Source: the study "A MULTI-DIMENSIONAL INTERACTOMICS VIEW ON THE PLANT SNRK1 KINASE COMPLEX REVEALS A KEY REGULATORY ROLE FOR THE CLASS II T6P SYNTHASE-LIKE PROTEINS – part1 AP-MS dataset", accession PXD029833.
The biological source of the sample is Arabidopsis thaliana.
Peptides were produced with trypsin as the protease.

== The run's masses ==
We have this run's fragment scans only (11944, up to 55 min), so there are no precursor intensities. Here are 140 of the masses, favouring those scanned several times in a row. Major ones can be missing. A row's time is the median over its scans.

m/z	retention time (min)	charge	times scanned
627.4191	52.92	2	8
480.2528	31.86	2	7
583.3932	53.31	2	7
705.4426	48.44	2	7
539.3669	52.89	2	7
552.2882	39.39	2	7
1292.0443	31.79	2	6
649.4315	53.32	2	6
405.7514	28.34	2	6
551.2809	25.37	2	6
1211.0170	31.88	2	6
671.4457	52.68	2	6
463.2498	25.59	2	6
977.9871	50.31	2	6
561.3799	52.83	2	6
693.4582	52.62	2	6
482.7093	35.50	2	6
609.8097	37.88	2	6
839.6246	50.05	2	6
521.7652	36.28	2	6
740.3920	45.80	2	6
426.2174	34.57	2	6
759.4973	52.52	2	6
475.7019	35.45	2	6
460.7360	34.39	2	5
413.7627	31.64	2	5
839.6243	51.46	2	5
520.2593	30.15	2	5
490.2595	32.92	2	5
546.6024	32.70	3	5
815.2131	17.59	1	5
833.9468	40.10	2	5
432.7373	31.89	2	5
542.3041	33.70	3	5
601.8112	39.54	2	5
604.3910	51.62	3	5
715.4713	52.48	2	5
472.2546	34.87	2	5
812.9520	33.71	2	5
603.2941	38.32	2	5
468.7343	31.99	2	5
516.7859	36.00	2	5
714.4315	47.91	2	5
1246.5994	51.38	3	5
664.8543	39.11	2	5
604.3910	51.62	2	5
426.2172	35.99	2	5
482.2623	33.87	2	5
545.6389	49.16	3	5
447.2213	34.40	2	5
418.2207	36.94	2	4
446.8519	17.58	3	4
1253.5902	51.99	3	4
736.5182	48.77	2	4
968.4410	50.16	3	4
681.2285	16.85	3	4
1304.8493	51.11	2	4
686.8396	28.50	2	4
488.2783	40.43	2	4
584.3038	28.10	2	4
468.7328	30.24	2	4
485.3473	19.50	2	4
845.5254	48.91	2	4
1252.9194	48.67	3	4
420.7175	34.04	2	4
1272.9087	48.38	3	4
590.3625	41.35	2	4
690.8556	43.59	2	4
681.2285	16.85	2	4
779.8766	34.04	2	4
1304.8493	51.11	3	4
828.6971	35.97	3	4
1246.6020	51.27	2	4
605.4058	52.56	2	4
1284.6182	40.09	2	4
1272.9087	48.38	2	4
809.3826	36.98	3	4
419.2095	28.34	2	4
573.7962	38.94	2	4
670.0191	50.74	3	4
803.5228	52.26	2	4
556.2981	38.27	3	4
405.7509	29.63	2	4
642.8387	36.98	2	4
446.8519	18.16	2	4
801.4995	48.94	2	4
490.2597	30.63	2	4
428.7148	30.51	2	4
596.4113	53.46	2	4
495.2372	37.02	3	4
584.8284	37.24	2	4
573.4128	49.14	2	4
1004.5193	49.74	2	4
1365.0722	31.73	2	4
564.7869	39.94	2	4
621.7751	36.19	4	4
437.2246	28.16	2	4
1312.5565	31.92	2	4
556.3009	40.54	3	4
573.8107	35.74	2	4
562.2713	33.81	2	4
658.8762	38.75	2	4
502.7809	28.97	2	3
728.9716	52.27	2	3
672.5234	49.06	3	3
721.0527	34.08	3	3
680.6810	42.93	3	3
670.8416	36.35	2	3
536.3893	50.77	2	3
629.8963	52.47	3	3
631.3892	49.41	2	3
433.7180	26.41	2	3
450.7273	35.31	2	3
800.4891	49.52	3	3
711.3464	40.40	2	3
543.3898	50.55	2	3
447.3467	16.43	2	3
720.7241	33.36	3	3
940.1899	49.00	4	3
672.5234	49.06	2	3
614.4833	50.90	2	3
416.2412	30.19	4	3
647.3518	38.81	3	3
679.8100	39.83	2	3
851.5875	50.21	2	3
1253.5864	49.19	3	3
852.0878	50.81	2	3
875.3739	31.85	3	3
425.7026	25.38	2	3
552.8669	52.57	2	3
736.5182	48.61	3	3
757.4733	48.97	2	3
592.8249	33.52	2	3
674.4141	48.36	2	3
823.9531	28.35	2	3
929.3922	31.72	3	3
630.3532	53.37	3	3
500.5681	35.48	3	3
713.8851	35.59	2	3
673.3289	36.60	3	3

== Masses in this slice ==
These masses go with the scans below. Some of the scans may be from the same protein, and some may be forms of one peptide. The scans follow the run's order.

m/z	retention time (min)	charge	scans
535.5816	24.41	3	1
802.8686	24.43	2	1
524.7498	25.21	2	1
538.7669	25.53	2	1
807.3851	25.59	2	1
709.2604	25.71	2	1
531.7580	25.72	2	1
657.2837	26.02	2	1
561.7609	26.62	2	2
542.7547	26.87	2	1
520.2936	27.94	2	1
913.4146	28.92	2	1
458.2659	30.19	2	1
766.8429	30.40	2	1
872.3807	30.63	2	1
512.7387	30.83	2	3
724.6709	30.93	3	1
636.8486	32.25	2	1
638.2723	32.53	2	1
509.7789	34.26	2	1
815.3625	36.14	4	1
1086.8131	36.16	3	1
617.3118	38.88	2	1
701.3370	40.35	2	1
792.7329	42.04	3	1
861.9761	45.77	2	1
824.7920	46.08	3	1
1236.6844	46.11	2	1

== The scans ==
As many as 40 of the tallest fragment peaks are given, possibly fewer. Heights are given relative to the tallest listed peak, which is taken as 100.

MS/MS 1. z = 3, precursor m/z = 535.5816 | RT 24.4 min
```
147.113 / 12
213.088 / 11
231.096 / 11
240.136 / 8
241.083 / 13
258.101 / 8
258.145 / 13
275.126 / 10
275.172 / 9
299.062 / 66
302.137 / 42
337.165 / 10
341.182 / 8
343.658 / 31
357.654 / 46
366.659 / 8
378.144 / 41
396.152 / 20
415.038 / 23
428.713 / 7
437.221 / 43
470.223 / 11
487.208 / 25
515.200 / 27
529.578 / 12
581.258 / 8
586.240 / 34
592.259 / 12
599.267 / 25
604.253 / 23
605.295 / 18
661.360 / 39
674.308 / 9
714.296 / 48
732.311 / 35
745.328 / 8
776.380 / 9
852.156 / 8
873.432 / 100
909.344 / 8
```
Proposed sequence: EEHHAQPDKEEQK, 99%
Source protein: VQ motif-containing protein 11 (VQ11, Q9M8L3)
Assignments: 147.113 [y(1)], 213.088 [internal-PD], 231.096 [a(2)], 241.083 [b(2)-H2O], 258.101 [b(4)-H2O++], 258.145 [y(2)-NH3], 275.126 [internal-HH], 275.172 [y(2)], 337.165 [internal-HAQ], 341.182 [internal-PDK], 357.654 [b(6)-H2O++], 366.659 [b(6)++], 378.144 [b(3)-H2O], 396.152 [b(3)], 428.713 [y(7)-NH3++], 437.221 [y(7)++], 470.223 [internal-PDKE], 515.200 [b(4)-H2O], 529.578 [p-H2O+++], 586.240 [b(5)-H2O], 592.259 [b(10)-H2O++], 599.267 [internal-PDKEE], 604.253 [b(5)], 605.295 [y(10)++], 661.360 [y(5)], 714.296 [b(6)-H2O], 732.311 [b(6)], 776.380 [y(6)], 873.432 [y(7)]

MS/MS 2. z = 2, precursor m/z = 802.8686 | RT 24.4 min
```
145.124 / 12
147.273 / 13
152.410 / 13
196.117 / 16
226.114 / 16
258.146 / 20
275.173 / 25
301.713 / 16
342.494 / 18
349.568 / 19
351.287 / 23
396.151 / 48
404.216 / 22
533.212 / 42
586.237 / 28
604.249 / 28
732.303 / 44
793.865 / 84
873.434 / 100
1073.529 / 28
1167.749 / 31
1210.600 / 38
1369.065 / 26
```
The same neutral mass as scan 1, in a different charge state and at about the same time. Shared peaks include that scan's b(3), b(5), b(6), y(2) and y(7).
Proposed sequence: EEHHAQPDKEEQK, 99%
Source protein: VQ motif-containing protein 11 (VQ11, Q9M8L3)
Assignments: 258.146 [y(2)-NH3], 275.173 [y(2)], 396.151 [b(3)], 404.216 [y(3)], 533.212 [b(4)], 586.237 [b(5)-H2O], 604.249 [b(5)], 732.303 [b(6)], 793.865 [p-H2O++], 873.434 [y(7)]

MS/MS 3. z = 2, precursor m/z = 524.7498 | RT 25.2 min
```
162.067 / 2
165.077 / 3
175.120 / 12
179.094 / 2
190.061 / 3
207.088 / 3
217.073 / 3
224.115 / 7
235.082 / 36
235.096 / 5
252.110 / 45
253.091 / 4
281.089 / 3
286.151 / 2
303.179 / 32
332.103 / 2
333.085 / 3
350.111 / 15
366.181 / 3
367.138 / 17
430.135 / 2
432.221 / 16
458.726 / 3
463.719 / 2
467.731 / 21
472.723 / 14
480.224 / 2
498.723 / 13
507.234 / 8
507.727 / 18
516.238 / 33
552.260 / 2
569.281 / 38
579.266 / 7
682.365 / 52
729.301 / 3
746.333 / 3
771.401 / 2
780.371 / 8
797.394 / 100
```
Proposed sequence: NHDLHEQR, 99%
Source protein: UTP:RNA uridylyltransferase 1 (URT1, O64642)
Assignments: 175.120 [y(1)], 224.115 [a(2)], 235.082 [b(2)-NH3], 252.110 [b(2)], 286.151 [y(2)-NH3], 303.179 [y(2)], 350.111 [b(3)-NH3], 366.181 [internal-HDL], 367.138 [b(3)], 432.221 [y(3)], 458.726 [y(7)-H2O++], 467.731 [y(7)++], 480.224 [b(4)], 516.238 [p-NH3++], 552.260 [y(4)-NH3], 569.281 [y(4)], 682.365 [y(5)], 729.301 [b(6)-NH3], 780.371 [y(6)-NH3], 797.394 [y(6)]

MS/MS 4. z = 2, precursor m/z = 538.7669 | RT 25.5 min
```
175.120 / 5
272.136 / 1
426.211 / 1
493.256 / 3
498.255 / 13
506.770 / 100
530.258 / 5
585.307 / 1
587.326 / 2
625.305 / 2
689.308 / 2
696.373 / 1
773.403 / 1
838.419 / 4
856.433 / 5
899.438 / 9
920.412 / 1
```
Proposed sequence: RM[Oxidation]GEAQVNR, 90%
Source protein: RRM domain-containing protein (C24_LOCUS25672, A0A5S9YFG5)
Assignments: 175.120 [y(1)], 272.136 [y(2)-NH3], 426.211 [b(4)-CH4SO], 506.770 [p-CH4SO++], 530.258 [p-NH3++], 587.326 [y(5)], 625.305 [b(6)-CH4SO], 689.308 [b(6)], 773.403 [y(7)], 838.419 [b(8)-CH4SO], 856.433 [y(8)-CH4SO], 920.412 [y(8)]

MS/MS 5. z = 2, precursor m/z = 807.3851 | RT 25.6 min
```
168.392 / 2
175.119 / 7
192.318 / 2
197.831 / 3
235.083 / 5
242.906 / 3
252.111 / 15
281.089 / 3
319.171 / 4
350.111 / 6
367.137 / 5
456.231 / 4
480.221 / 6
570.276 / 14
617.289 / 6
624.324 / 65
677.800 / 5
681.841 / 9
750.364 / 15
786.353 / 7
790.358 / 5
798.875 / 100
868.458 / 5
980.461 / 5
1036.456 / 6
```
Compared with scan 3, this peptide measures about 565.27 Da heavier. Shared peaks include that scan's b(2), b(3), b(4) and y(1). Moved by the same mass, divided by the ion's charge: that scan's y(2) to 868.458 (y(8) here), y(7)++ to 750.364 (y(13)++ here).
Proposed sequence: NHDLHEQR[Methyl]GGHSGR, 80%; else NHDLHE[Methyl]QRGGHSGR, 10%
The site of the modification is ambiguous.
Source protein: UTP:RNA uridylyltransferase 1 (URT1, O64642)
Assignments for the leading candidate: 175.119 [y(1)], 235.083 [b(2)-NH3], 252.111 [b(2)], 319.171 [y(3)], 350.111 [b(3)-NH3], 367.137 [b(3)], 456.231 [y(4)], 480.221 [b(4)], 570.276 [y(6)], 617.289 [b(5)], 624.324 [y(11)++], 681.841 [y(12)++], 750.364 [y(13)++], 798.875 [p-NH3++], 868.458 [y(8)], 980.461 [y(9)-NH3]

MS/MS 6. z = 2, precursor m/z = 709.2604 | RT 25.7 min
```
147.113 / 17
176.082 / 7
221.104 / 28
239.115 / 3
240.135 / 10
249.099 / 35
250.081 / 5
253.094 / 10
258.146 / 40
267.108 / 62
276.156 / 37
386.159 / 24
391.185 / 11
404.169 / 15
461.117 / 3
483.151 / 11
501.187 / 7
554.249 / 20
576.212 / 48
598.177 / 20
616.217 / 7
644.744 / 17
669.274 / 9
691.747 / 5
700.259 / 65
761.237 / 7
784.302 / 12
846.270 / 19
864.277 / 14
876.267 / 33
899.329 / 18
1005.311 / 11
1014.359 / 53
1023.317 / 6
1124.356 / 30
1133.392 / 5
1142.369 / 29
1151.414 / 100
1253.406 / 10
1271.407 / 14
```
Proposed sequence: EHHDDDDYDEK, 99%
Source protein: Uncharacterized protein (AXX17_At3g31880, A0A178VBF3)
Assignments: 147.113 [y(1)], 239.115 [a(2)], 249.099 [b(2)-H2O], 253.094 [internal-HD], 258.146 [y(2)-H2O], 267.108 [b(2)], 276.156 [y(2)], 386.159 [b(3)-H2O], 391.185 [y(3)], 404.169 [b(3)], 461.117 [internal-DDDD], 483.151 [internal-HDDD], 501.187 [b(4)-H2O], 554.249 [y(4)], 576.212 [y(9)++], 616.217 [b(5)-H2O], 644.744 [y(10)++], 669.274 [y(5)], 700.259 [p-H2O++], 784.302 [y(6)], 846.270 [b(7)-H2O], 864.277 [b(7)], 899.329 [y(7)], 1014.359 [y(8)], 1124.356 [b(9)-H2O], 1142.369 [b(9)], 1151.414 [y(9)], 1253.406 [b(10)-H2O], 1271.407 [b(10)]

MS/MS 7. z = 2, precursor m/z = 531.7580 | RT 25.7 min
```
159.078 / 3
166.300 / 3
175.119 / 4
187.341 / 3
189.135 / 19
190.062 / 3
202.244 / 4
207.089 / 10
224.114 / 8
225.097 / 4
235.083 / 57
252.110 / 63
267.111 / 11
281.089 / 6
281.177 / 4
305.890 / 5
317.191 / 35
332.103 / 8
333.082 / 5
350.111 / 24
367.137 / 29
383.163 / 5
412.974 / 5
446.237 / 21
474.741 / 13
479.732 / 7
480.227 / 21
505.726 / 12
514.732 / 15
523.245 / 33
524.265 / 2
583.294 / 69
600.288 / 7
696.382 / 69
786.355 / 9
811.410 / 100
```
Compared with scan 3, the neutral mass is about 14.02 Da heavier. Recurring here: scan 3's b(2), b(3) and b(4). Moved by the same mass: that scan's y(1) to 189.135, y(2) to 317.191, y(3) to 446.237, y(4) to 583.294, y(5) to 696.382.
Proposed sequence: NHDLHEQR[Methyl], 70%; else NHDLHE[Methyl]QR, 15%
The site of the modification is ambiguous.
Source protein: UTP:RNA uridylyltransferase 1 (URT1, O64642)
Assignments for the leading candidate: 189.135 [y(1)], 224.114 [a(2)], 235.083 [b(2)-NH3], 252.110 [b(2)], 267.111 [internal-HE], 317.191 [y(2)], 350.111 [b(3)-NH3], 367.137 [b(3)], 446.237 [y(3)], 474.741 [y(7)++], 480.227 [b(4)], 523.245 [p-NH3++], 583.294 [y(4)], 696.382 [y(5)], 811.410 [y(6)]

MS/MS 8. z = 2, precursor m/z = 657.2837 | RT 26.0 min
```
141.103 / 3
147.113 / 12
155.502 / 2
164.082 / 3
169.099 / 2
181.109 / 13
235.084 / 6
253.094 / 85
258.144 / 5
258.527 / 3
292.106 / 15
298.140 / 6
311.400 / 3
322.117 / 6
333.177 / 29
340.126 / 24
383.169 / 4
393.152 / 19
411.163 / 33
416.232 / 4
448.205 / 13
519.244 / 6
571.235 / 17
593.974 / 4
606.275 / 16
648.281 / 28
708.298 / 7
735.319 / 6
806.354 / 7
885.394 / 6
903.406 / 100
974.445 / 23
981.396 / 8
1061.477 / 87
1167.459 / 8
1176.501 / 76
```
Proposed sequence: HDSAPAESADGEK, 99%
Source protein: Protein WVD2-like 5 (WDL5, Q94C48)
Assignments: 141.103 [internal-AP-CO], 147.113 [y(1)], 169.099 [internal-AP], 235.084 [b(2)-H2O], 253.094 [b(2)], 258.144 [y(2)-H2O], 298.140 [internal-PAE], 322.117 [b(3)-H2O], 333.177 [y(3)], 340.126 [b(3)], 383.169 [a(4)], 393.152 [b(4)-H2O], 411.163 [b(4)], 448.205 [y(4)], 519.244 [y(5)], 571.235 [internal-PAESAD], 606.275 [y(6)], 648.281 [p-H2O++], 708.298 [b(7)], 735.319 [y(7)], 806.354 [y(8)], 885.394 [y(9)-H2O], 903.406 [y(9)], 974.445 [y(10)], 981.396 [b(10)], 1061.477 [y(11)], 1167.459 [b(12)], 1176.501 [y(12)]

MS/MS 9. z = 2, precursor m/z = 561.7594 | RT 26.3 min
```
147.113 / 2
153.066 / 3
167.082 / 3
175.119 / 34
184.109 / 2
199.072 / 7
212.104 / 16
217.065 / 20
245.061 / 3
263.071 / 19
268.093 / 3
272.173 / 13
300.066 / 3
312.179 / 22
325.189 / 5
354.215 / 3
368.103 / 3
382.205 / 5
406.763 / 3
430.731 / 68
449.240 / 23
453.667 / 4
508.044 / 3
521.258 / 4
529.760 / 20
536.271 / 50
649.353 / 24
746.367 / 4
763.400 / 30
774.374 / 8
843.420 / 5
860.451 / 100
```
Proposed sequence: M[Oxidation]DPNLSHHR, 99%
Source protein: UTP:RNA uridylyltransferase 1 (URT1, O64642)
Assignments: 175.119 [y(1)], 184.109 [internal-PN-CO], 199.072 [b(2)-CH4SO], 212.104 [internal-PN], 245.061 [b(2)-H2O], 263.071 [b(2)], 312.179 [y(2)], 325.189 [internal-PNL], 382.205 [y(6)++], 430.731 [y(7)++], 449.240 [y(3)], 529.760 [p-CH4SO++], 536.271 [y(4)], 649.353 [y(5)], 746.367 [y(6)-NH3], 763.400 [y(6)], 843.420 [y(7)-NH3], 860.451 [y(7)]

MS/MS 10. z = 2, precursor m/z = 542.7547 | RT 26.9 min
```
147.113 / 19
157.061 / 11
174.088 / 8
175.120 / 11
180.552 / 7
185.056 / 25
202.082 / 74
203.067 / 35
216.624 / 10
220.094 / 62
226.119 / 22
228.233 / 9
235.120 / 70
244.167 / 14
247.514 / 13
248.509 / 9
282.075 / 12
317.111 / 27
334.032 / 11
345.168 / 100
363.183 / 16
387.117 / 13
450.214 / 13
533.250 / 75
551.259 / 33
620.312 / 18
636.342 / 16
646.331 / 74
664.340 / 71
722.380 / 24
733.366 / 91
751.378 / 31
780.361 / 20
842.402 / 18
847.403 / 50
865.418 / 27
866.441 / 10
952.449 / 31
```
Proposed sequence: HPQSTLSNSN, 99%
Source protein: UTP:RNA uridylyltransferase 1 (URT1, O64642)
Assignments: 202.082 [y(2)-H2O], 203.067 [y(2)-NH3], 220.094 [y(2)], 226.119 [internal-PQ], 235.120 [b(2)], 317.111 [y(3)-NH3], 345.168 [b(3)-H2O], 363.183 [b(3)], 450.214 [b(4)], 533.250 [b(5)-H2O], 551.259 [b(5)], 646.331 [b(6)-H2O], 664.340 [b(6)], 733.366 [b(7)-H2O], 751.378 [b(7)], 847.403 [b(8)-H2O], 865.418 [b(8)], 952.449 [b(9)]

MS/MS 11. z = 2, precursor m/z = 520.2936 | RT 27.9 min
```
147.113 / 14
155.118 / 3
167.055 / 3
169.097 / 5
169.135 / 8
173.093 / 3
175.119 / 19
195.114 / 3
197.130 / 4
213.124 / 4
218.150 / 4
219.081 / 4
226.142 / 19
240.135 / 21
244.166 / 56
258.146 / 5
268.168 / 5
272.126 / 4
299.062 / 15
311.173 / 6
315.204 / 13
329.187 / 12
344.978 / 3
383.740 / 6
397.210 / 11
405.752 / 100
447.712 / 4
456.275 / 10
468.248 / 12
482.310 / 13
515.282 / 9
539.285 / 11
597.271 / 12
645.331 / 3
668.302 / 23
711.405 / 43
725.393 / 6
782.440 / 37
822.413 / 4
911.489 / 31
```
Proposed sequence: KEAPVAEAPK, 99%
Source protein: Probable elongation factor 1-gamma 1 (At1g09640, O04487)
Assignments: 147.113 [y(1)], 169.097 [internal-AP], 169.135 [internal-PV-CO], 197.130 [internal-PV], 240.135 [b(2)-H2O], 244.166 [y(2)], 258.146 [b(2)], 268.168 [internal-APV], 272.126 [internal-AEA], 311.173 [b(3)-H2O], 315.204 [y(3)], 329.187 [b(3)], 397.210 [internal-EAPV], 468.248 [internal-PVAEA], 515.282 [y(5)], 711.405 [y(7)], 725.393 [b(7)], 782.440 [y(8)], 911.489 [y(9)]

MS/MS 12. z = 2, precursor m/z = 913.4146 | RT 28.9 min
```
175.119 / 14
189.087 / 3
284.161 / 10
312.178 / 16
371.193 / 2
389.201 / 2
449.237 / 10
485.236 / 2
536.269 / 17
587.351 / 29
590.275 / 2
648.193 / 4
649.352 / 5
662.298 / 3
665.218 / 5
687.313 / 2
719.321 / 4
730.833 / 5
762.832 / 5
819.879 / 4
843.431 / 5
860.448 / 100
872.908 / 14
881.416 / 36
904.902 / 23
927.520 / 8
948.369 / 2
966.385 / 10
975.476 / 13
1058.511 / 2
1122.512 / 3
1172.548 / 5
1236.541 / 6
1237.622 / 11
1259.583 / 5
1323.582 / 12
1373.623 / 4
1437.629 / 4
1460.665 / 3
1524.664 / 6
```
Relative to scan 9, the neutral mass is about 703.31 Da heavier. Shared peaks include that scan's y(1), y(2), y(3), y(4), y(5) and y(7). Moved by the same mass: scan 9's b(2) to 966.385 (b(9) here).
Proposed sequence: STLSNSNM[Oxidation]DPNLSHHR, 99%
Source protein: UTP:RNA uridylyltransferase 1 (URT1, O64642)
Assignments: 175.119 [y(1)], 189.087 [b(2)], 284.161 [b(3)-H2O], 312.178 [y(2)], 371.193 [b(4)-H2O], 389.201 [b(4)], 449.237 [y(3)], 485.236 [b(5)-H2O], 536.269 [y(4)], 590.275 [b(6)], 649.352 [y(5)], 662.298 [y(11)++], 719.321 [y(12)++], 730.833 [y(13)-CH4SO++], 762.832 [y(13)++], 843.431 [y(7)-NH3], 860.448 [y(7)], 881.416 [p-CH4SO++], 904.902 [p-NH3++], 948.369 [b(9)-H2O], 966.385 [b(9)], 975.476 [y(8)], 1058.511 [y(9)-CH4SO], 1122.512 [y(9)], 1172.548 [y(10)-CH4SO], 1236.541 [y(10)], 1259.583 [y(11)-CH4SO], 1323.582 [y(11)], 1373.623 [y(12)-CH4SO], 1437.629 [y(12)], 1460.665 [y(13)-CH4SO], 1524.664 [y(13)]

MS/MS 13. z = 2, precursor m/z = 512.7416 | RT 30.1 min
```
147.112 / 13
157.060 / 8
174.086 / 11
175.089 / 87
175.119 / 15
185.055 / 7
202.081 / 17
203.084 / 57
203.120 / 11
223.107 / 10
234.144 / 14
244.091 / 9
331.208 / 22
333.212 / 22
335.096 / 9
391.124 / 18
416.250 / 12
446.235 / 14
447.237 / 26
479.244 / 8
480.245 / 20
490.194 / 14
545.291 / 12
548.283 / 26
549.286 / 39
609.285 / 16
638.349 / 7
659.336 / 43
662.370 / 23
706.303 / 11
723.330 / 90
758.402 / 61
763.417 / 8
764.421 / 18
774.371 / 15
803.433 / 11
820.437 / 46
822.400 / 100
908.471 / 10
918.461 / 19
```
Proposed sequence: AMVNEM[Oxidation]VSK, 99%
Source protein: Mitochondrial import inner membrane translocase subunit TIM8 (TIM8, Q9XGY4)
Assignments: 147.112 [y(1)], 175.089 [a(2)], 203.084 [b(2)], 234.144 [y(2)], 244.091 [internal-NE], 333.212 [y(3)], 391.124 [internal-NEM[Oxidation]], 416.250 [y(4)-CH4SO], 480.245 [y(4)], 490.194 [internal-VNEM[Oxidation]], 545.291 [y(5)-CH4SO], 609.285 [y(5)], 659.336 [y(6)-CH4SO], 706.303 [y(6)-NH3], 723.330 [y(6)], 758.402 [y(7)-CH4SO], 822.400 [y(7)]

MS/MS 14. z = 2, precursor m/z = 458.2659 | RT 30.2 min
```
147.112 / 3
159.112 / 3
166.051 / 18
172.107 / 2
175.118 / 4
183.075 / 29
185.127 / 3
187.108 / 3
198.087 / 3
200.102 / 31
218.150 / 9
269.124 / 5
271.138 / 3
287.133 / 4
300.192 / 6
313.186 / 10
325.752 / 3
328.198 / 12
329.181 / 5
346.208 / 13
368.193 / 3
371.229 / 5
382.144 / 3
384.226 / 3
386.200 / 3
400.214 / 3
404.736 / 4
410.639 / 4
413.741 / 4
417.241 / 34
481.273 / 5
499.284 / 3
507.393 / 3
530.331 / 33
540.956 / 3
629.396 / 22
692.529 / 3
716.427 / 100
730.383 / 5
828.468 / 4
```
Proposed sequence: AQSVIAQAK, 99%
Source protein: RRM domain-containing protein (C24_LOCUS25672, A0A5S9YFG5)
Assignments: 147.112 [y(1)], 159.112 [internal-SV-CO], 172.107 [a(2)], 183.075 [b(2)-NH3], 185.127 [internal-IA], 187.108 [internal-SV], 200.102 [b(2)], 218.150 [y(2)], 269.124 [b(3)-H2O], 271.138 [internal-AQA], 287.133 [b(3)], 300.192 [internal-SVI], 313.186 [internal-IAQ], 328.198 [y(3)-H2O], 329.181 [y(3)-NH3], 346.208 [y(3)], 368.193 [b(4)-H2O], 371.229 [internal-SVIA], 384.226 [internal-IAQA], 386.200 [b(4)], 400.214 [y(4)-NH3], 413.741 [y(8)-H2O++], 417.241 [y(4)], 481.273 [b(5)-H2O], 499.284 [b(5)], 530.331 [y(5)], 629.396 [y(6)], 716.427 [y(7)]

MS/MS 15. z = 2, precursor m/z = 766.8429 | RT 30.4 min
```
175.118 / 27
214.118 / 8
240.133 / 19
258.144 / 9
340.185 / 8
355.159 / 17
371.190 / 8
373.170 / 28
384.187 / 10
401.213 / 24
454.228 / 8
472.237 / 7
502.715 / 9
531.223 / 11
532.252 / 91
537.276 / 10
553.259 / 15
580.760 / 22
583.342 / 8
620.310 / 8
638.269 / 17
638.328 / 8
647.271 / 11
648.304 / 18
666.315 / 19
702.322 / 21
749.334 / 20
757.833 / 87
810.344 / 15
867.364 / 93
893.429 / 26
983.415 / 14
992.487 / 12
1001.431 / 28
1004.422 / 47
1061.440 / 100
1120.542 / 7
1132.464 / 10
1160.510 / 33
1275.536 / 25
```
Proposed sequence: EKDVGHGYDMPER, 99%
Source protein: RRM domain-containing protein (C24_LOCUS25672, A0A5S9YFG5)
Assignments: 175.118 [y(1)], 240.133 [b(2)-H2O], 258.144 [b(2)], 355.159 [b(3)-H2O], 373.170 [b(3)], 384.187 [y(3)-NH3], 401.213 [y(3)], 454.228 [b(4)-H2O], 472.237 [b(4)], 502.715 [y(8)++], 531.223 [y(9)++], 532.252 [y(4)], 580.760 [y(10)++], 638.269 [y(11)++], 647.271 [y(5)], 648.304 [b(6)-H2O], 666.315 [b(6)], 702.322 [y(12)++], 757.833 [p-H2O++], 810.344 [y(6)], 867.364 [y(7)], 983.415 [b(9)-H2O], 1001.431 [b(9)], 1004.422 [y(8)], 1061.440 [y(9)], 1132.464 [b(10)], 1160.510 [y(10)], 1275.536 [y(11)]

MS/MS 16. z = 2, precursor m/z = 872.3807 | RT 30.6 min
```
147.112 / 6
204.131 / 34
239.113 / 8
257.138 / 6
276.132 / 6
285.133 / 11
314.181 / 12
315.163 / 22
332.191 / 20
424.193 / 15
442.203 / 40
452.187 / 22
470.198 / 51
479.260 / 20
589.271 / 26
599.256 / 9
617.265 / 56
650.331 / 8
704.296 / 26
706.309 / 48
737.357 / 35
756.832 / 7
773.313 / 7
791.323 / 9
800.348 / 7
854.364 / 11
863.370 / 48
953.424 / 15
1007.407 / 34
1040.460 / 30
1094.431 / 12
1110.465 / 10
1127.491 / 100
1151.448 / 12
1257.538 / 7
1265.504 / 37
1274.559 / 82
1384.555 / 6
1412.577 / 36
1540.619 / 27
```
Proposed sequence: SGSTHFSSTDSGNFQGK, 99%
Source protein: Uncharacterized protein F15D2.28 (F15D2.28, Q9C7R4)
Assignments: 147.112 [y(1)], 204.131 [y(2)], 239.113 [internal-TH], 257.138 [internal-HF-CO], 276.132 [internal-FQ], 285.133 [internal-HF], 314.181 [y(3)-H2O], 315.163 [y(3)-NH3], 332.191 [y(3)], 442.203 [a(5)], 452.187 [b(5)-H2O], 470.198 [b(5)], 479.260 [y(4)], 589.271 [a(6)], 599.256 [b(6)-H2O], 617.265 [b(6)], 650.331 [y(6)], 704.296 [b(7)], 706.309 [y(13)++], 737.357 [y(7)], 756.832 [y(14)++], 773.313 [b(8)-H2O], 791.323 [b(8)], 800.348 [y(15)++], 863.370 [p-H2O++], 953.424 [y(9)], 1007.407 [b(10)], 1040.460 [y(10)], 1094.431 [b(11)], 1110.465 [y(11)-NH3], 1127.491 [y(11)], 1151.448 [b(12)], 1257.538 [y(12)-NH3], 1265.504 [b(13)], 1274.559 [y(12)], 1412.577 [b(14)], 1540.619 [b(15)]

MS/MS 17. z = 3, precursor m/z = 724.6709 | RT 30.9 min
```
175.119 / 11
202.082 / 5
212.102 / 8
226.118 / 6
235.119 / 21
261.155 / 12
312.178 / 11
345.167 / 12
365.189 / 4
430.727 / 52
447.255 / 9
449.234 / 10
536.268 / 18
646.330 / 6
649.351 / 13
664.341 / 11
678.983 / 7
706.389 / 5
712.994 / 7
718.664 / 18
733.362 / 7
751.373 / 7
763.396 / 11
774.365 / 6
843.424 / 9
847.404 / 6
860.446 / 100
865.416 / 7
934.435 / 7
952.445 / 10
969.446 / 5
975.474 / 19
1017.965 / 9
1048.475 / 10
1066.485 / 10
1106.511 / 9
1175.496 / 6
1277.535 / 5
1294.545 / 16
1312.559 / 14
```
Against scan 10, this peptide measures about 1087.50 Da heavier. Recurring here: scan 10's b(2), b(6), b(7), b(8) and b(9).
Proposed sequence: HPQSTLSNSNMDPNLSHHR, 99%
Source protein: UTP:RNA uridylyltransferase 1 (URT1, O64642)
Assignments: 175.119 [y(1)], 202.082 [internal-SN], 212.102 [internal-PN], 226.118 [internal-PQ], 235.119 [b(2)], 312.178 [y(2)], 345.167 [b(3)-H2O], 430.727 [y(7)++], 449.234 [y(3)], 536.268 [y(4)], 646.330 [b(6)-H2O], 649.351 [y(5)], 664.341 [b(6)], 678.983 [y(18)+++], 718.664 [p-H2O+++], 733.362 [b(7)-H2O], 751.373 [b(7)], 763.396 [y(6)], 843.424 [y(7)-NH3], 847.404 [b(8)-H2O], 860.446 [y(7)], 865.416 [b(8)], 934.435 [b(9)-H2O], 952.445 [b(9)], 969.446 [y(17)++], 975.474 [y(8)], 1017.965 [y(18)++], 1048.475 [b(10)-H2O], 1066.485 [b(10)], 1106.511 [y(9)], 1294.545 [b(12)-H2O], 1312.559 [b(12)]

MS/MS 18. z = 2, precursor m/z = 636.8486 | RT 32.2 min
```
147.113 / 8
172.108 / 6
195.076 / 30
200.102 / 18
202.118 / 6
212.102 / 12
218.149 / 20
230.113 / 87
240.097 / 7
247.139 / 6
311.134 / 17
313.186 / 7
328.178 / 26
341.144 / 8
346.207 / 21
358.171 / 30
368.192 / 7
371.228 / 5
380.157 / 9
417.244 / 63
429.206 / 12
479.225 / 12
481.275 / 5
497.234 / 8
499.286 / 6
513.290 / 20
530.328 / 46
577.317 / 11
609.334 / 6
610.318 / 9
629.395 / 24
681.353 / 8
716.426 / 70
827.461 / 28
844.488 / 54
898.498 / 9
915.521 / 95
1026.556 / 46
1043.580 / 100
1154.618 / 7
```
Relative to scan 14, the neutral mass is about 357.17 Da heavier. Recurring here: scan 14's y(1), y(2), y(3), y(4), y(5), y(6) and y(7).
Proposed sequence: TQQAQSVIAQAK, 99%
Source protein: RRM domain-containing protein (C24_LOCUS25672, A0A5S9YFG5)
Assignments: 147.113 [y(1)], 172.108 [internal-QA-CO], 200.102 [internal-QA], 202.118 [a(2)], 212.102 [b(2)-H2O], 218.149 [y(2)], 230.113 [b(2)], 313.186 [internal-IAQ], 341.144 [b(3)-NH3], 346.207 [y(3)], 358.171 [b(3)], 371.228 [internal-SVIA], 417.244 [y(4)], 429.206 [b(4)], 513.290 [y(10)-H2O++], 530.328 [y(5)], 577.317 [y(11)-H2O++], 629.395 [y(6)], 716.426 [y(7)], 827.461 [y(8)-NH3], 844.488 [y(8)], 898.498 [y(9)-NH3], 915.521 [y(9)], 1026.556 [y(10)-NH3], 1043.580 [y(10)], 1154.618 [y(11)-NH3]

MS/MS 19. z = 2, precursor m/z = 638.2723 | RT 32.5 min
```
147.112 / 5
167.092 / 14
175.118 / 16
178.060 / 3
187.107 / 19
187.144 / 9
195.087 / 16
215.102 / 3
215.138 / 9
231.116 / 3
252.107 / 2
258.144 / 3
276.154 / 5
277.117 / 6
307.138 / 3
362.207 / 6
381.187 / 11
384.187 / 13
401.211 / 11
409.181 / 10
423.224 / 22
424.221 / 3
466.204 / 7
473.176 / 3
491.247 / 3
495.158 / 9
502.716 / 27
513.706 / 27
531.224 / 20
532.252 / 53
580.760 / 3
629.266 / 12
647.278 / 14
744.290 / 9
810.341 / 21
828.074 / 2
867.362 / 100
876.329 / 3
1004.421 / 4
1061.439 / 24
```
Compared with scan 15, this peptide measures about 257.14 Da lighter. Recurring here: that scan's y(5), y(6), y(7), y(8), y(8)++, y(9), y(9)++ and y(10)++. Shifted by that mass: scan 15's b(4) to 215.102 (b(2) here), b(6) to 409.181 (b(4) here), b(9) to 744.290 (b(7) here).
Proposed sequence: DVGHGYDMPER, 99%
Source protein: RRM domain-containing protein (C24_LOCUS25672, A0A5S9YFG5)
Assignments: 167.092 [internal-GH-CO], 175.118 [y(1)], 187.107 [a(2)], 195.087 [internal-GH], 215.102 [b(2)], 252.107 [internal-GHG], 381.187 [a(4)], 384.187 [y(3)-NH3], 401.211 [y(3)], 409.181 [b(4)], 466.204 [b(5)], 473.176 [internal-HGYD], 502.716 [y(8)++], 531.224 [y(9)++], 532.252 [y(4)], 580.760 [y(10)++], 629.266 [b(6)], 647.278 [y(5)], 744.290 [b(7)], 810.341 [y(6)], 867.362 [y(7)], 1004.421 [y(8)], 1061.439 [y(9)]

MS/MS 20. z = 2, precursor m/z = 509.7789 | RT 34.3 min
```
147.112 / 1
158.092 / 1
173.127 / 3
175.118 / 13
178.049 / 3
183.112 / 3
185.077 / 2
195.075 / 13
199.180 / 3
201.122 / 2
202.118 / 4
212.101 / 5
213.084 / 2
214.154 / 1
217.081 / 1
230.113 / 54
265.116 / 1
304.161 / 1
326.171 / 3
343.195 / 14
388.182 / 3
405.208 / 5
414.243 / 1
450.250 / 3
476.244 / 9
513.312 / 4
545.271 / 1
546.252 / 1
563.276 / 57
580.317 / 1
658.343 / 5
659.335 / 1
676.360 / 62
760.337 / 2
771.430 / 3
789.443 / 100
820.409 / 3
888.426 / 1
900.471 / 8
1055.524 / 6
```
Proposed sequence: unidentified

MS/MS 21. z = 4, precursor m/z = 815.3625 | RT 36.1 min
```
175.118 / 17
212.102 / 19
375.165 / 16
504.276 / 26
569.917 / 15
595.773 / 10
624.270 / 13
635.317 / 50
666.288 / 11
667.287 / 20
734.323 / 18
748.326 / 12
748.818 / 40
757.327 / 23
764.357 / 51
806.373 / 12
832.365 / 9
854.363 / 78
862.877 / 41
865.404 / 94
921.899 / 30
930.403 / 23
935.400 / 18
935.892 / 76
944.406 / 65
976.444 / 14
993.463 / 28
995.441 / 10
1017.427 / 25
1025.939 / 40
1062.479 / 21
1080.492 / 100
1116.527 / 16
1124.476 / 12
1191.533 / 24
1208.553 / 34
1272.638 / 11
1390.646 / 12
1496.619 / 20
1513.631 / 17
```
Proposed sequence: QAQQQQHYGSHGYPNYYQSQTEMSLER, 90%
Source protein: Uncharacterized protein F15D2.28 (F15D2.28, Q9C7R4)
Assignments: 175.118 [y(1)], 212.102 [internal-PN], 375.165 [internal-YPN], 504.276 [y(4)], 595.773 [y(10)-H2O++], 635.317 [y(5)], 666.288 [internal-PNYYQ], 667.287 [b(12)-NH3++], 748.326 [b(13)-H2O++], 748.818 [b(13)-NH3++], 757.327 [b(13)++], 764.357 [y(6)], 832.365 [b(21)+++], 854.363 [b(15)-NH3++], 862.877 [b(15)++], 865.404 [y(7)], 935.400 [b(16)-H2O++], 935.892 [b(16)-NH3++], 944.406 [b(16)++], 976.444 [y(8)-NH3], 993.463 [y(8)], 1017.427 [b(17)-NH3++], 1025.939 [b(17)++], 1062.479 [y(9)-H2O], 1080.492 [y(9)], 1124.476 [b(19)-H2O++], 1191.533 [y(10)-NH3], 1208.553 [y(10)], 1496.619 [b(13)-NH3]

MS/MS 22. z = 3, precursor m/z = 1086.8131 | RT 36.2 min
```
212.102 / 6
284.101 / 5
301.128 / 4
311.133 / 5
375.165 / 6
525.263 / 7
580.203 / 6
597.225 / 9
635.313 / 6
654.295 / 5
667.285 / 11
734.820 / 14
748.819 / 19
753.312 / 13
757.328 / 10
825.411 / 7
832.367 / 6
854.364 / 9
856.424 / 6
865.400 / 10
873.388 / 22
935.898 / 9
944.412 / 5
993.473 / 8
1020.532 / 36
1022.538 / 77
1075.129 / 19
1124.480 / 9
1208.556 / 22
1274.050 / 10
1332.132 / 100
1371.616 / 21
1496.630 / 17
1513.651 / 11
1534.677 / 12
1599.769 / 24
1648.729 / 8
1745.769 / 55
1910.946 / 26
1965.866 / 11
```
Same neutral mass as scan 21, at another charge and at about the same time. Shared peaks include that scan's b(13)++, b(16)++, y(5), y(7), y(8) and y(10).
Proposed sequence: QAQQQQHYGSHGYPNYYQSQTEMSLER, 90%
Source protein: Uncharacterized protein F15D2.28 (F15D2.28, Q9C7R4)
Assignments: 212.102 [internal-PN], 301.128 [internal-HY], 311.133 [b(3)-NH3], 375.165 [internal-YPN], 635.313 [y(5)], 667.285 [b(12)-NH3++], 748.819 [b(13)-NH3++], 753.312 [internal-PNYYQS], 757.328 [b(13)++], 832.367 [b(7)-NH3], 854.364 [b(15)-NH3++], 865.400 [y(7)], 873.388 [y(14)++], 935.898 [b(16)-NH3++], 944.412 [b(16)++], 993.473 [y(8)], 1124.480 [b(19)-H2O++], 1208.556 [y(10)], 1274.050 [y(21)++], 1371.616 [y(11)], 1496.630 [b(13)-NH3], 1513.651 [b(13)], 1534.677 [y(12)], 1648.729 [y(13)], 1745.769 [y(14)], 1965.866 [y(16)]

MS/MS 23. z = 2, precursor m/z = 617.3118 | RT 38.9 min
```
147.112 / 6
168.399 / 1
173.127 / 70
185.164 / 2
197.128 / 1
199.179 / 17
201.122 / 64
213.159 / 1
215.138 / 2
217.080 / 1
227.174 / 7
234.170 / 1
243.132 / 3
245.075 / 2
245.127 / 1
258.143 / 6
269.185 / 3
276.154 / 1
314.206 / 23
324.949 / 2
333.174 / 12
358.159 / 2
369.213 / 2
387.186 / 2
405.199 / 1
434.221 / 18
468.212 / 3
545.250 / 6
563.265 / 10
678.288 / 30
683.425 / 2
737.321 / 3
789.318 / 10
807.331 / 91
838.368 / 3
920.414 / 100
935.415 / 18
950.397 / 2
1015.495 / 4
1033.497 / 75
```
Proposed sequence: SLLLEDETGEK, 99%
Source protein: UTP:RNA uridylyltransferase 1 (URT1, O64642)
Assignments: 147.112 [y(1)], 173.127 [a(2)], 199.179 [internal-LL-CO], 201.122 [b(2)], 215.138 [internal-LE-CO], 217.080 [internal-ED-CO], 227.174 [internal-LL], 243.132 [internal-LE], 245.075 [internal-ED], 258.143 [y(2)-H2O], 276.154 [y(2)], 314.206 [b(3)], 333.174 [y(3)], 358.159 [internal-LED], 434.221 [y(4)], 545.250 [y(5)-H2O], 563.265 [y(5)], 678.288 [y(6)], 789.318 [y(7)-H2O], 807.331 [y(7)], 920.414 [y(8)], 1015.495 [y(9)-H2O], 1033.497 [y(9)]

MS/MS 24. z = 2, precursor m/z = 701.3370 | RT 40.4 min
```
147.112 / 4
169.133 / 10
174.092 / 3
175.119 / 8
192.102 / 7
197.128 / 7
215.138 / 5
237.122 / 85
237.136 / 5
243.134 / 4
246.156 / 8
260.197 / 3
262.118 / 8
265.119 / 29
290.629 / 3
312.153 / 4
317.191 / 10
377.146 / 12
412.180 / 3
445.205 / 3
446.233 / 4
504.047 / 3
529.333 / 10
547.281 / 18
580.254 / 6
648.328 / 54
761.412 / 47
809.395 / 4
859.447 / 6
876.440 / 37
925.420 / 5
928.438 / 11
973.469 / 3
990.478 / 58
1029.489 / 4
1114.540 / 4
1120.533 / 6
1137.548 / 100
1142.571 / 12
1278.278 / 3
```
Proposed sequence: TYFNDLTTEAAR, 99%
Source protein: Style cell-cycle inhibitor 1 (SCI1, Q8GWY0)
Assignments: 175.119 [y(1)], 197.128 [internal-LT-H2O], 215.138 [internal-LT], 237.122 [a(2)], 246.156 [y(2)], 262.118 [internal-FN], 265.119 [b(2)], 317.191 [y(3)], 377.146 [internal-FND], 412.180 [b(3)], 446.233 [y(4)], 547.281 [y(5)], 648.328 [y(6)], 761.412 [y(7)], 876.440 [y(8)], 990.478 [y(9)], 1137.548 [y(10)]

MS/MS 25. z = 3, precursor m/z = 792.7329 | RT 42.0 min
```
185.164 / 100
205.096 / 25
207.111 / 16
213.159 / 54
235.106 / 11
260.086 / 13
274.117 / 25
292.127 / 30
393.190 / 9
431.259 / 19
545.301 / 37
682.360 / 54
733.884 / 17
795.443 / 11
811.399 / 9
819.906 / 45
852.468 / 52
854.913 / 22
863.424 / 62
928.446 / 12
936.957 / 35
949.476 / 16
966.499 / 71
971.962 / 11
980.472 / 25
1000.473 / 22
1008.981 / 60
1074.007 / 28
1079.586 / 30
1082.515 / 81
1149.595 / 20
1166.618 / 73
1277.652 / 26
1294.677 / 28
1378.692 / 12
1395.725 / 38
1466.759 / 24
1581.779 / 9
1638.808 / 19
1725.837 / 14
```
Proposed sequence: LVFGSFSGDATQSLNGLHNGNLK, 99%
Source protein: UTP:RNA uridylyltransferase 1 (URT1, O64642)
Assignments: 185.164 [a(2)], 205.096 [internal-FG], 207.111 [internal-SF-CO], 213.159 [b(2)], 235.106 [internal-SF], 260.086 [internal-SGD], 274.117 [internal-FGS-H2O], 292.127 [internal-FGS], 431.259 [y(4)], 545.301 [y(5)], 682.360 [y(6)], 733.884 [y(14)++], 795.443 [y(7)], 811.399 [y(16)-NH3++], 819.906 [y(16)++], 852.468 [y(8)], 854.913 [y(17)-NH3++], 863.424 [y(17)++], 928.446 [y(18)-NH3++], 936.957 [y(18)++], 949.476 [y(9)-NH3], 966.499 [y(9)], 971.962 [y(19)-NH3++], 980.472 [y(19)++], 1000.473 [y(20)-NH3++], 1008.981 [y(20)++], 1074.007 [y(21)-NH3++], 1079.586 [y(10)], 1082.515 [b(11)], 1149.595 [y(11)-NH3], 1166.618 [y(11)], 1277.652 [y(12)-NH3], 1294.677 [y(12)], 1378.692 [y(13)-NH3], 1395.725 [y(13)], 1466.759 [y(14)], 1581.779 [y(15)], 1638.808 [y(16)], 1725.837 [y(17)]

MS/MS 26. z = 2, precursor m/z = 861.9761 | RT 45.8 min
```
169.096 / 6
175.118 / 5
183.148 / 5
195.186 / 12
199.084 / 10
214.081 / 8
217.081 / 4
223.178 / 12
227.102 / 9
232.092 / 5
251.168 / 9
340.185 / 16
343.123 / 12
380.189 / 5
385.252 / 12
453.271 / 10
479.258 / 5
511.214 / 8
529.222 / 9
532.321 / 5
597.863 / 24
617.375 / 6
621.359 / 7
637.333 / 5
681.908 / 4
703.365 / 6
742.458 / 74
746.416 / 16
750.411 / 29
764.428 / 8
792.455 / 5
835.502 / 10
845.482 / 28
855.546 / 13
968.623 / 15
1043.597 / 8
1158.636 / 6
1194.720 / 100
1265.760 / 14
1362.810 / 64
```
Proposed sequence: SGSEPAPELLPLFPLR, 99%
Source protein: VQ motif-containing protein 11 (VQ11, Q9M8L3)
Assignments: 169.096 [internal-PA], 175.118 [y(1)], 214.081 [b(3)-H2O], 217.081 [internal-SE], 227.102 [internal-EP], 232.092 [b(3)], 340.185 [internal-PEL], 343.123 [b(4)-H2O], 385.252 [y(3)], 453.271 [internal-PELL], 511.214 [b(6)-H2O], 529.222 [b(6)], 532.321 [y(4)], 597.863 [y(10)++], 621.359 [internal-PAPELL], 681.908 [y(12)++], 742.458 [y(6)], 855.546 [y(7)], 968.623 [y(8)], 1194.720 [y(10)], 1265.760 [y(11)], 1362.810 [y(12)]

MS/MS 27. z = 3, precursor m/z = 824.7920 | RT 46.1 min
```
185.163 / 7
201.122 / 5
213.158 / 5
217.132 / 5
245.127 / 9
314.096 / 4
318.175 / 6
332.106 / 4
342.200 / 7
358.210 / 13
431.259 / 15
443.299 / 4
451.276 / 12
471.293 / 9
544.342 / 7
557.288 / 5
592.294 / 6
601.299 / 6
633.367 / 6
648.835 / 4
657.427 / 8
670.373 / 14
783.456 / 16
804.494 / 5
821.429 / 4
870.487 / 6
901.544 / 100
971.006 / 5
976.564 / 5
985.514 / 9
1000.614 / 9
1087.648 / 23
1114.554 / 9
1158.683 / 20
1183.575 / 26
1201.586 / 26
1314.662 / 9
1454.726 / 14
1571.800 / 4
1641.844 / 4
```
Proposed sequence: KELDALLSDESLASVPFLILGNK, 99%
Source protein: Small COPII coat GTPase SAR1A (SAR1A, O04834)
Assignments: 201.122 [internal-LS], 217.132 [internal-PF-CO], 245.127 [internal-PF], 314.096 [internal-SDE-H2O], 318.175 [y(3)], 332.106 [internal-SDE], 358.210 [internal-PFL], 431.259 [y(4)], 451.276 [y(8)++], 471.293 [internal-PFLI], 544.342 [y(5)], 557.288 [b(5)], 592.294 [b(11)-H2O++], 601.299 [b(11)++], 648.835 [b(12)-H2O++], 657.427 [y(6)], 670.373 [b(6)], 783.456 [b(7)], 804.494 [y(7)], 870.487 [b(8)], 901.544 [y(8)], 985.514 [b(9)], 1000.614 [y(9)], 1087.648 [y(10)], 1114.554 [b(10)], 1158.683 [y(11)], 1183.575 [b(11)-H2O], 1201.586 [b(11)], 1314.662 [b(12)], 1454.726 [b(14)-H2O], 1571.800 [b(15)]
Further peaks fit a co-eluting peptide: VIEVINPDDDFVWIHDYHLMVLPTFLR [z=4] - 213.158 [b(2)], 342.200 [b(3)], 633.367 [y(5)], 976.564 [y(8)], 1641.844 [y(13)]

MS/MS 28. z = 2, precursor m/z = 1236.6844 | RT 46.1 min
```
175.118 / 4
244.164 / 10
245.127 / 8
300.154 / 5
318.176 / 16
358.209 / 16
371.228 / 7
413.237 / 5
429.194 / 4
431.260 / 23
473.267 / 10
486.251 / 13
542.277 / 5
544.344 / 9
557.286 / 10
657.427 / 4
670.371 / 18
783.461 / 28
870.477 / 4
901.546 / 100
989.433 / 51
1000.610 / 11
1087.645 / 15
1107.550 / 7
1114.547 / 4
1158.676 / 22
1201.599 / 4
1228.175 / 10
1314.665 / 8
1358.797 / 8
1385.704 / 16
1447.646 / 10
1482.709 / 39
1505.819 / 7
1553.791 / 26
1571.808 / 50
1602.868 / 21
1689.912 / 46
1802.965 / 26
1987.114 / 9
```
Same neutral mass as scan 27, at another charge and at about the same time. Recurring here: scan 27's y(3), y(4), y(5), y(6), y(8), y(9), y(10) and y(11).
Proposed sequence: KELDALLSDESLASVPFLILGNK, 99%
Source protein: Small COPII coat GTPase SAR1A (SAR1A, O04834)
Assignments: 245.127 [internal-PF], 300.154 [internal-LDA], 318.176 [y(3)], 358.209 [internal-PFL], 371.228 [b(3)], 413.237 [internal-LDAL], 429.194 [internal-ELDA], 431.260 [y(4)], 486.251 [b(4)], 544.344 [y(5)], 557.286 [b(5)], 657.427 [y(6)], 670.371 [b(6)], 783.461 [b(7)], 870.477 [b(8)], 901.546 [y(8)], 1000.610 [y(9)], 1087.645 [y(10)], 1114.547 [b(10)], 1158.676 [y(11)], 1201.599 [b(11)], 1228.175 [p-NH3++], 1314.665 [b(12)], 1358.797 [y(13)], 1385.704 [b(13)], 1553.791 [b(15)-H2O], 1571.808 [b(15)], 1602.868 [y(15)], 1689.912 [y(16)], 1802.965 [y(17)], 1987.114 [y(19)]

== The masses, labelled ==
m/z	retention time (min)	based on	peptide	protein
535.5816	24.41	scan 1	EEHHAQPDKEEQK	VQ11
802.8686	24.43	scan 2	EEHHAQPDKEEQK	VQ11
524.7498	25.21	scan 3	NHDLHEQR	URT1
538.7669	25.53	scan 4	RM[Oxidation]GEAQVNR	RRM domain-containing protein (A0A5S9YFG5)
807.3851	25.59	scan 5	NHDLHEQR[Methyl]GGHSGR (site uncertain)	URT1
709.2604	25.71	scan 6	EHHDDDDYDEK	Uncharacterized protein (A0A178VBF3)
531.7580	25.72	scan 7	NHDLHEQR[Methyl] (site uncertain)	URT1
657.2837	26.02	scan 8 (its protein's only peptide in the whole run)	HDSAPAESADGEK	WDL5 (rests on one peptide)
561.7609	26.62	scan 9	M[Oxidation]DPNLSHHR	URT1
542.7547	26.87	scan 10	HPQSTLSNSN	URT1
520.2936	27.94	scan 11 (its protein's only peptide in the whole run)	KEAPVAEAPK	At1g09640 (rests on one peptide)
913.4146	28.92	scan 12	STLSNSNM[Oxidation]DPNLSHHR	URT1
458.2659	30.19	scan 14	AQSVIAQAK	RRM domain-containing protein (A0A5S9YFG5)
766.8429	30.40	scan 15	EKDVGHGYDMPER	RRM domain-containing protein (A0A5S9YFG5)
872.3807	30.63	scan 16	SGSTHFSSTDSGNFQGK	F15D2.28
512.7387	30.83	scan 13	AMVNEM[Oxidation]VSK	TIM8
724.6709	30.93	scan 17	HPQSTLSNSNMDPNLSHHR	URT1
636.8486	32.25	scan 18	TQQAQSVIAQAK	RRM domain-containing protein (A0A5S9YFG5)
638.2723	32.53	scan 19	DVGHGYDMPER	RRM domain-containing protein (A0A5S9YFG5)
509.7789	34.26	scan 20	unknown	-
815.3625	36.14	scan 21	QAQQQQHYGSHGYPNYYQSQTEMSLER	F15D2.28
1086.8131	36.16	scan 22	QAQQQQHYGSHGYPNYYQSQTEMSLER	F15D2.28
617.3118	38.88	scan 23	SLLLEDETGEK	URT1
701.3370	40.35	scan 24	TYFNDLTTEAAR	SCI1
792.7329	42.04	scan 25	LVFGSFSGDATQSLNGLHNGNLK	URT1
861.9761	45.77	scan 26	SGSEPAPELLPLFPLR	VQ11
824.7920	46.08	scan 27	KELDALLSDESLASVPFLILGNK	SAR1A
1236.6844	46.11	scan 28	KELDALLSDESLASVPFLILGNK	SAR1A

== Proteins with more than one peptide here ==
- Scans 1, 2 and 26: 2 peptides of VQ motif-containing protein 11 (VQ11, Q9M8L3). These scans cover residues 118-130 and 145-160 of its 177 residues.
- Scans 3, 5, 7, 9, 10, 12, 17, 23 and 25: 8 peptides of UTP:RNA uridylyltransferase 1 (URT1, O64642). These scans cover residues 155-177, 189-221 and 377-387 of its 764 residues.
- Scans 4, 14, 15, 18 and 19: 5 peptides of RRM domain-containing protein (C24_LOCUS25672, A0A5S9YFG5). These scans cover residues 315-335 and 593-605 of its 708 residues.
- Scans 16, 21 and 22: 2 peptides of Uncharacterized protein F15D2.28 (F15D2.28, Q9C7R4). These scans cover residues 134-150 and 803-829 of its 858 residues.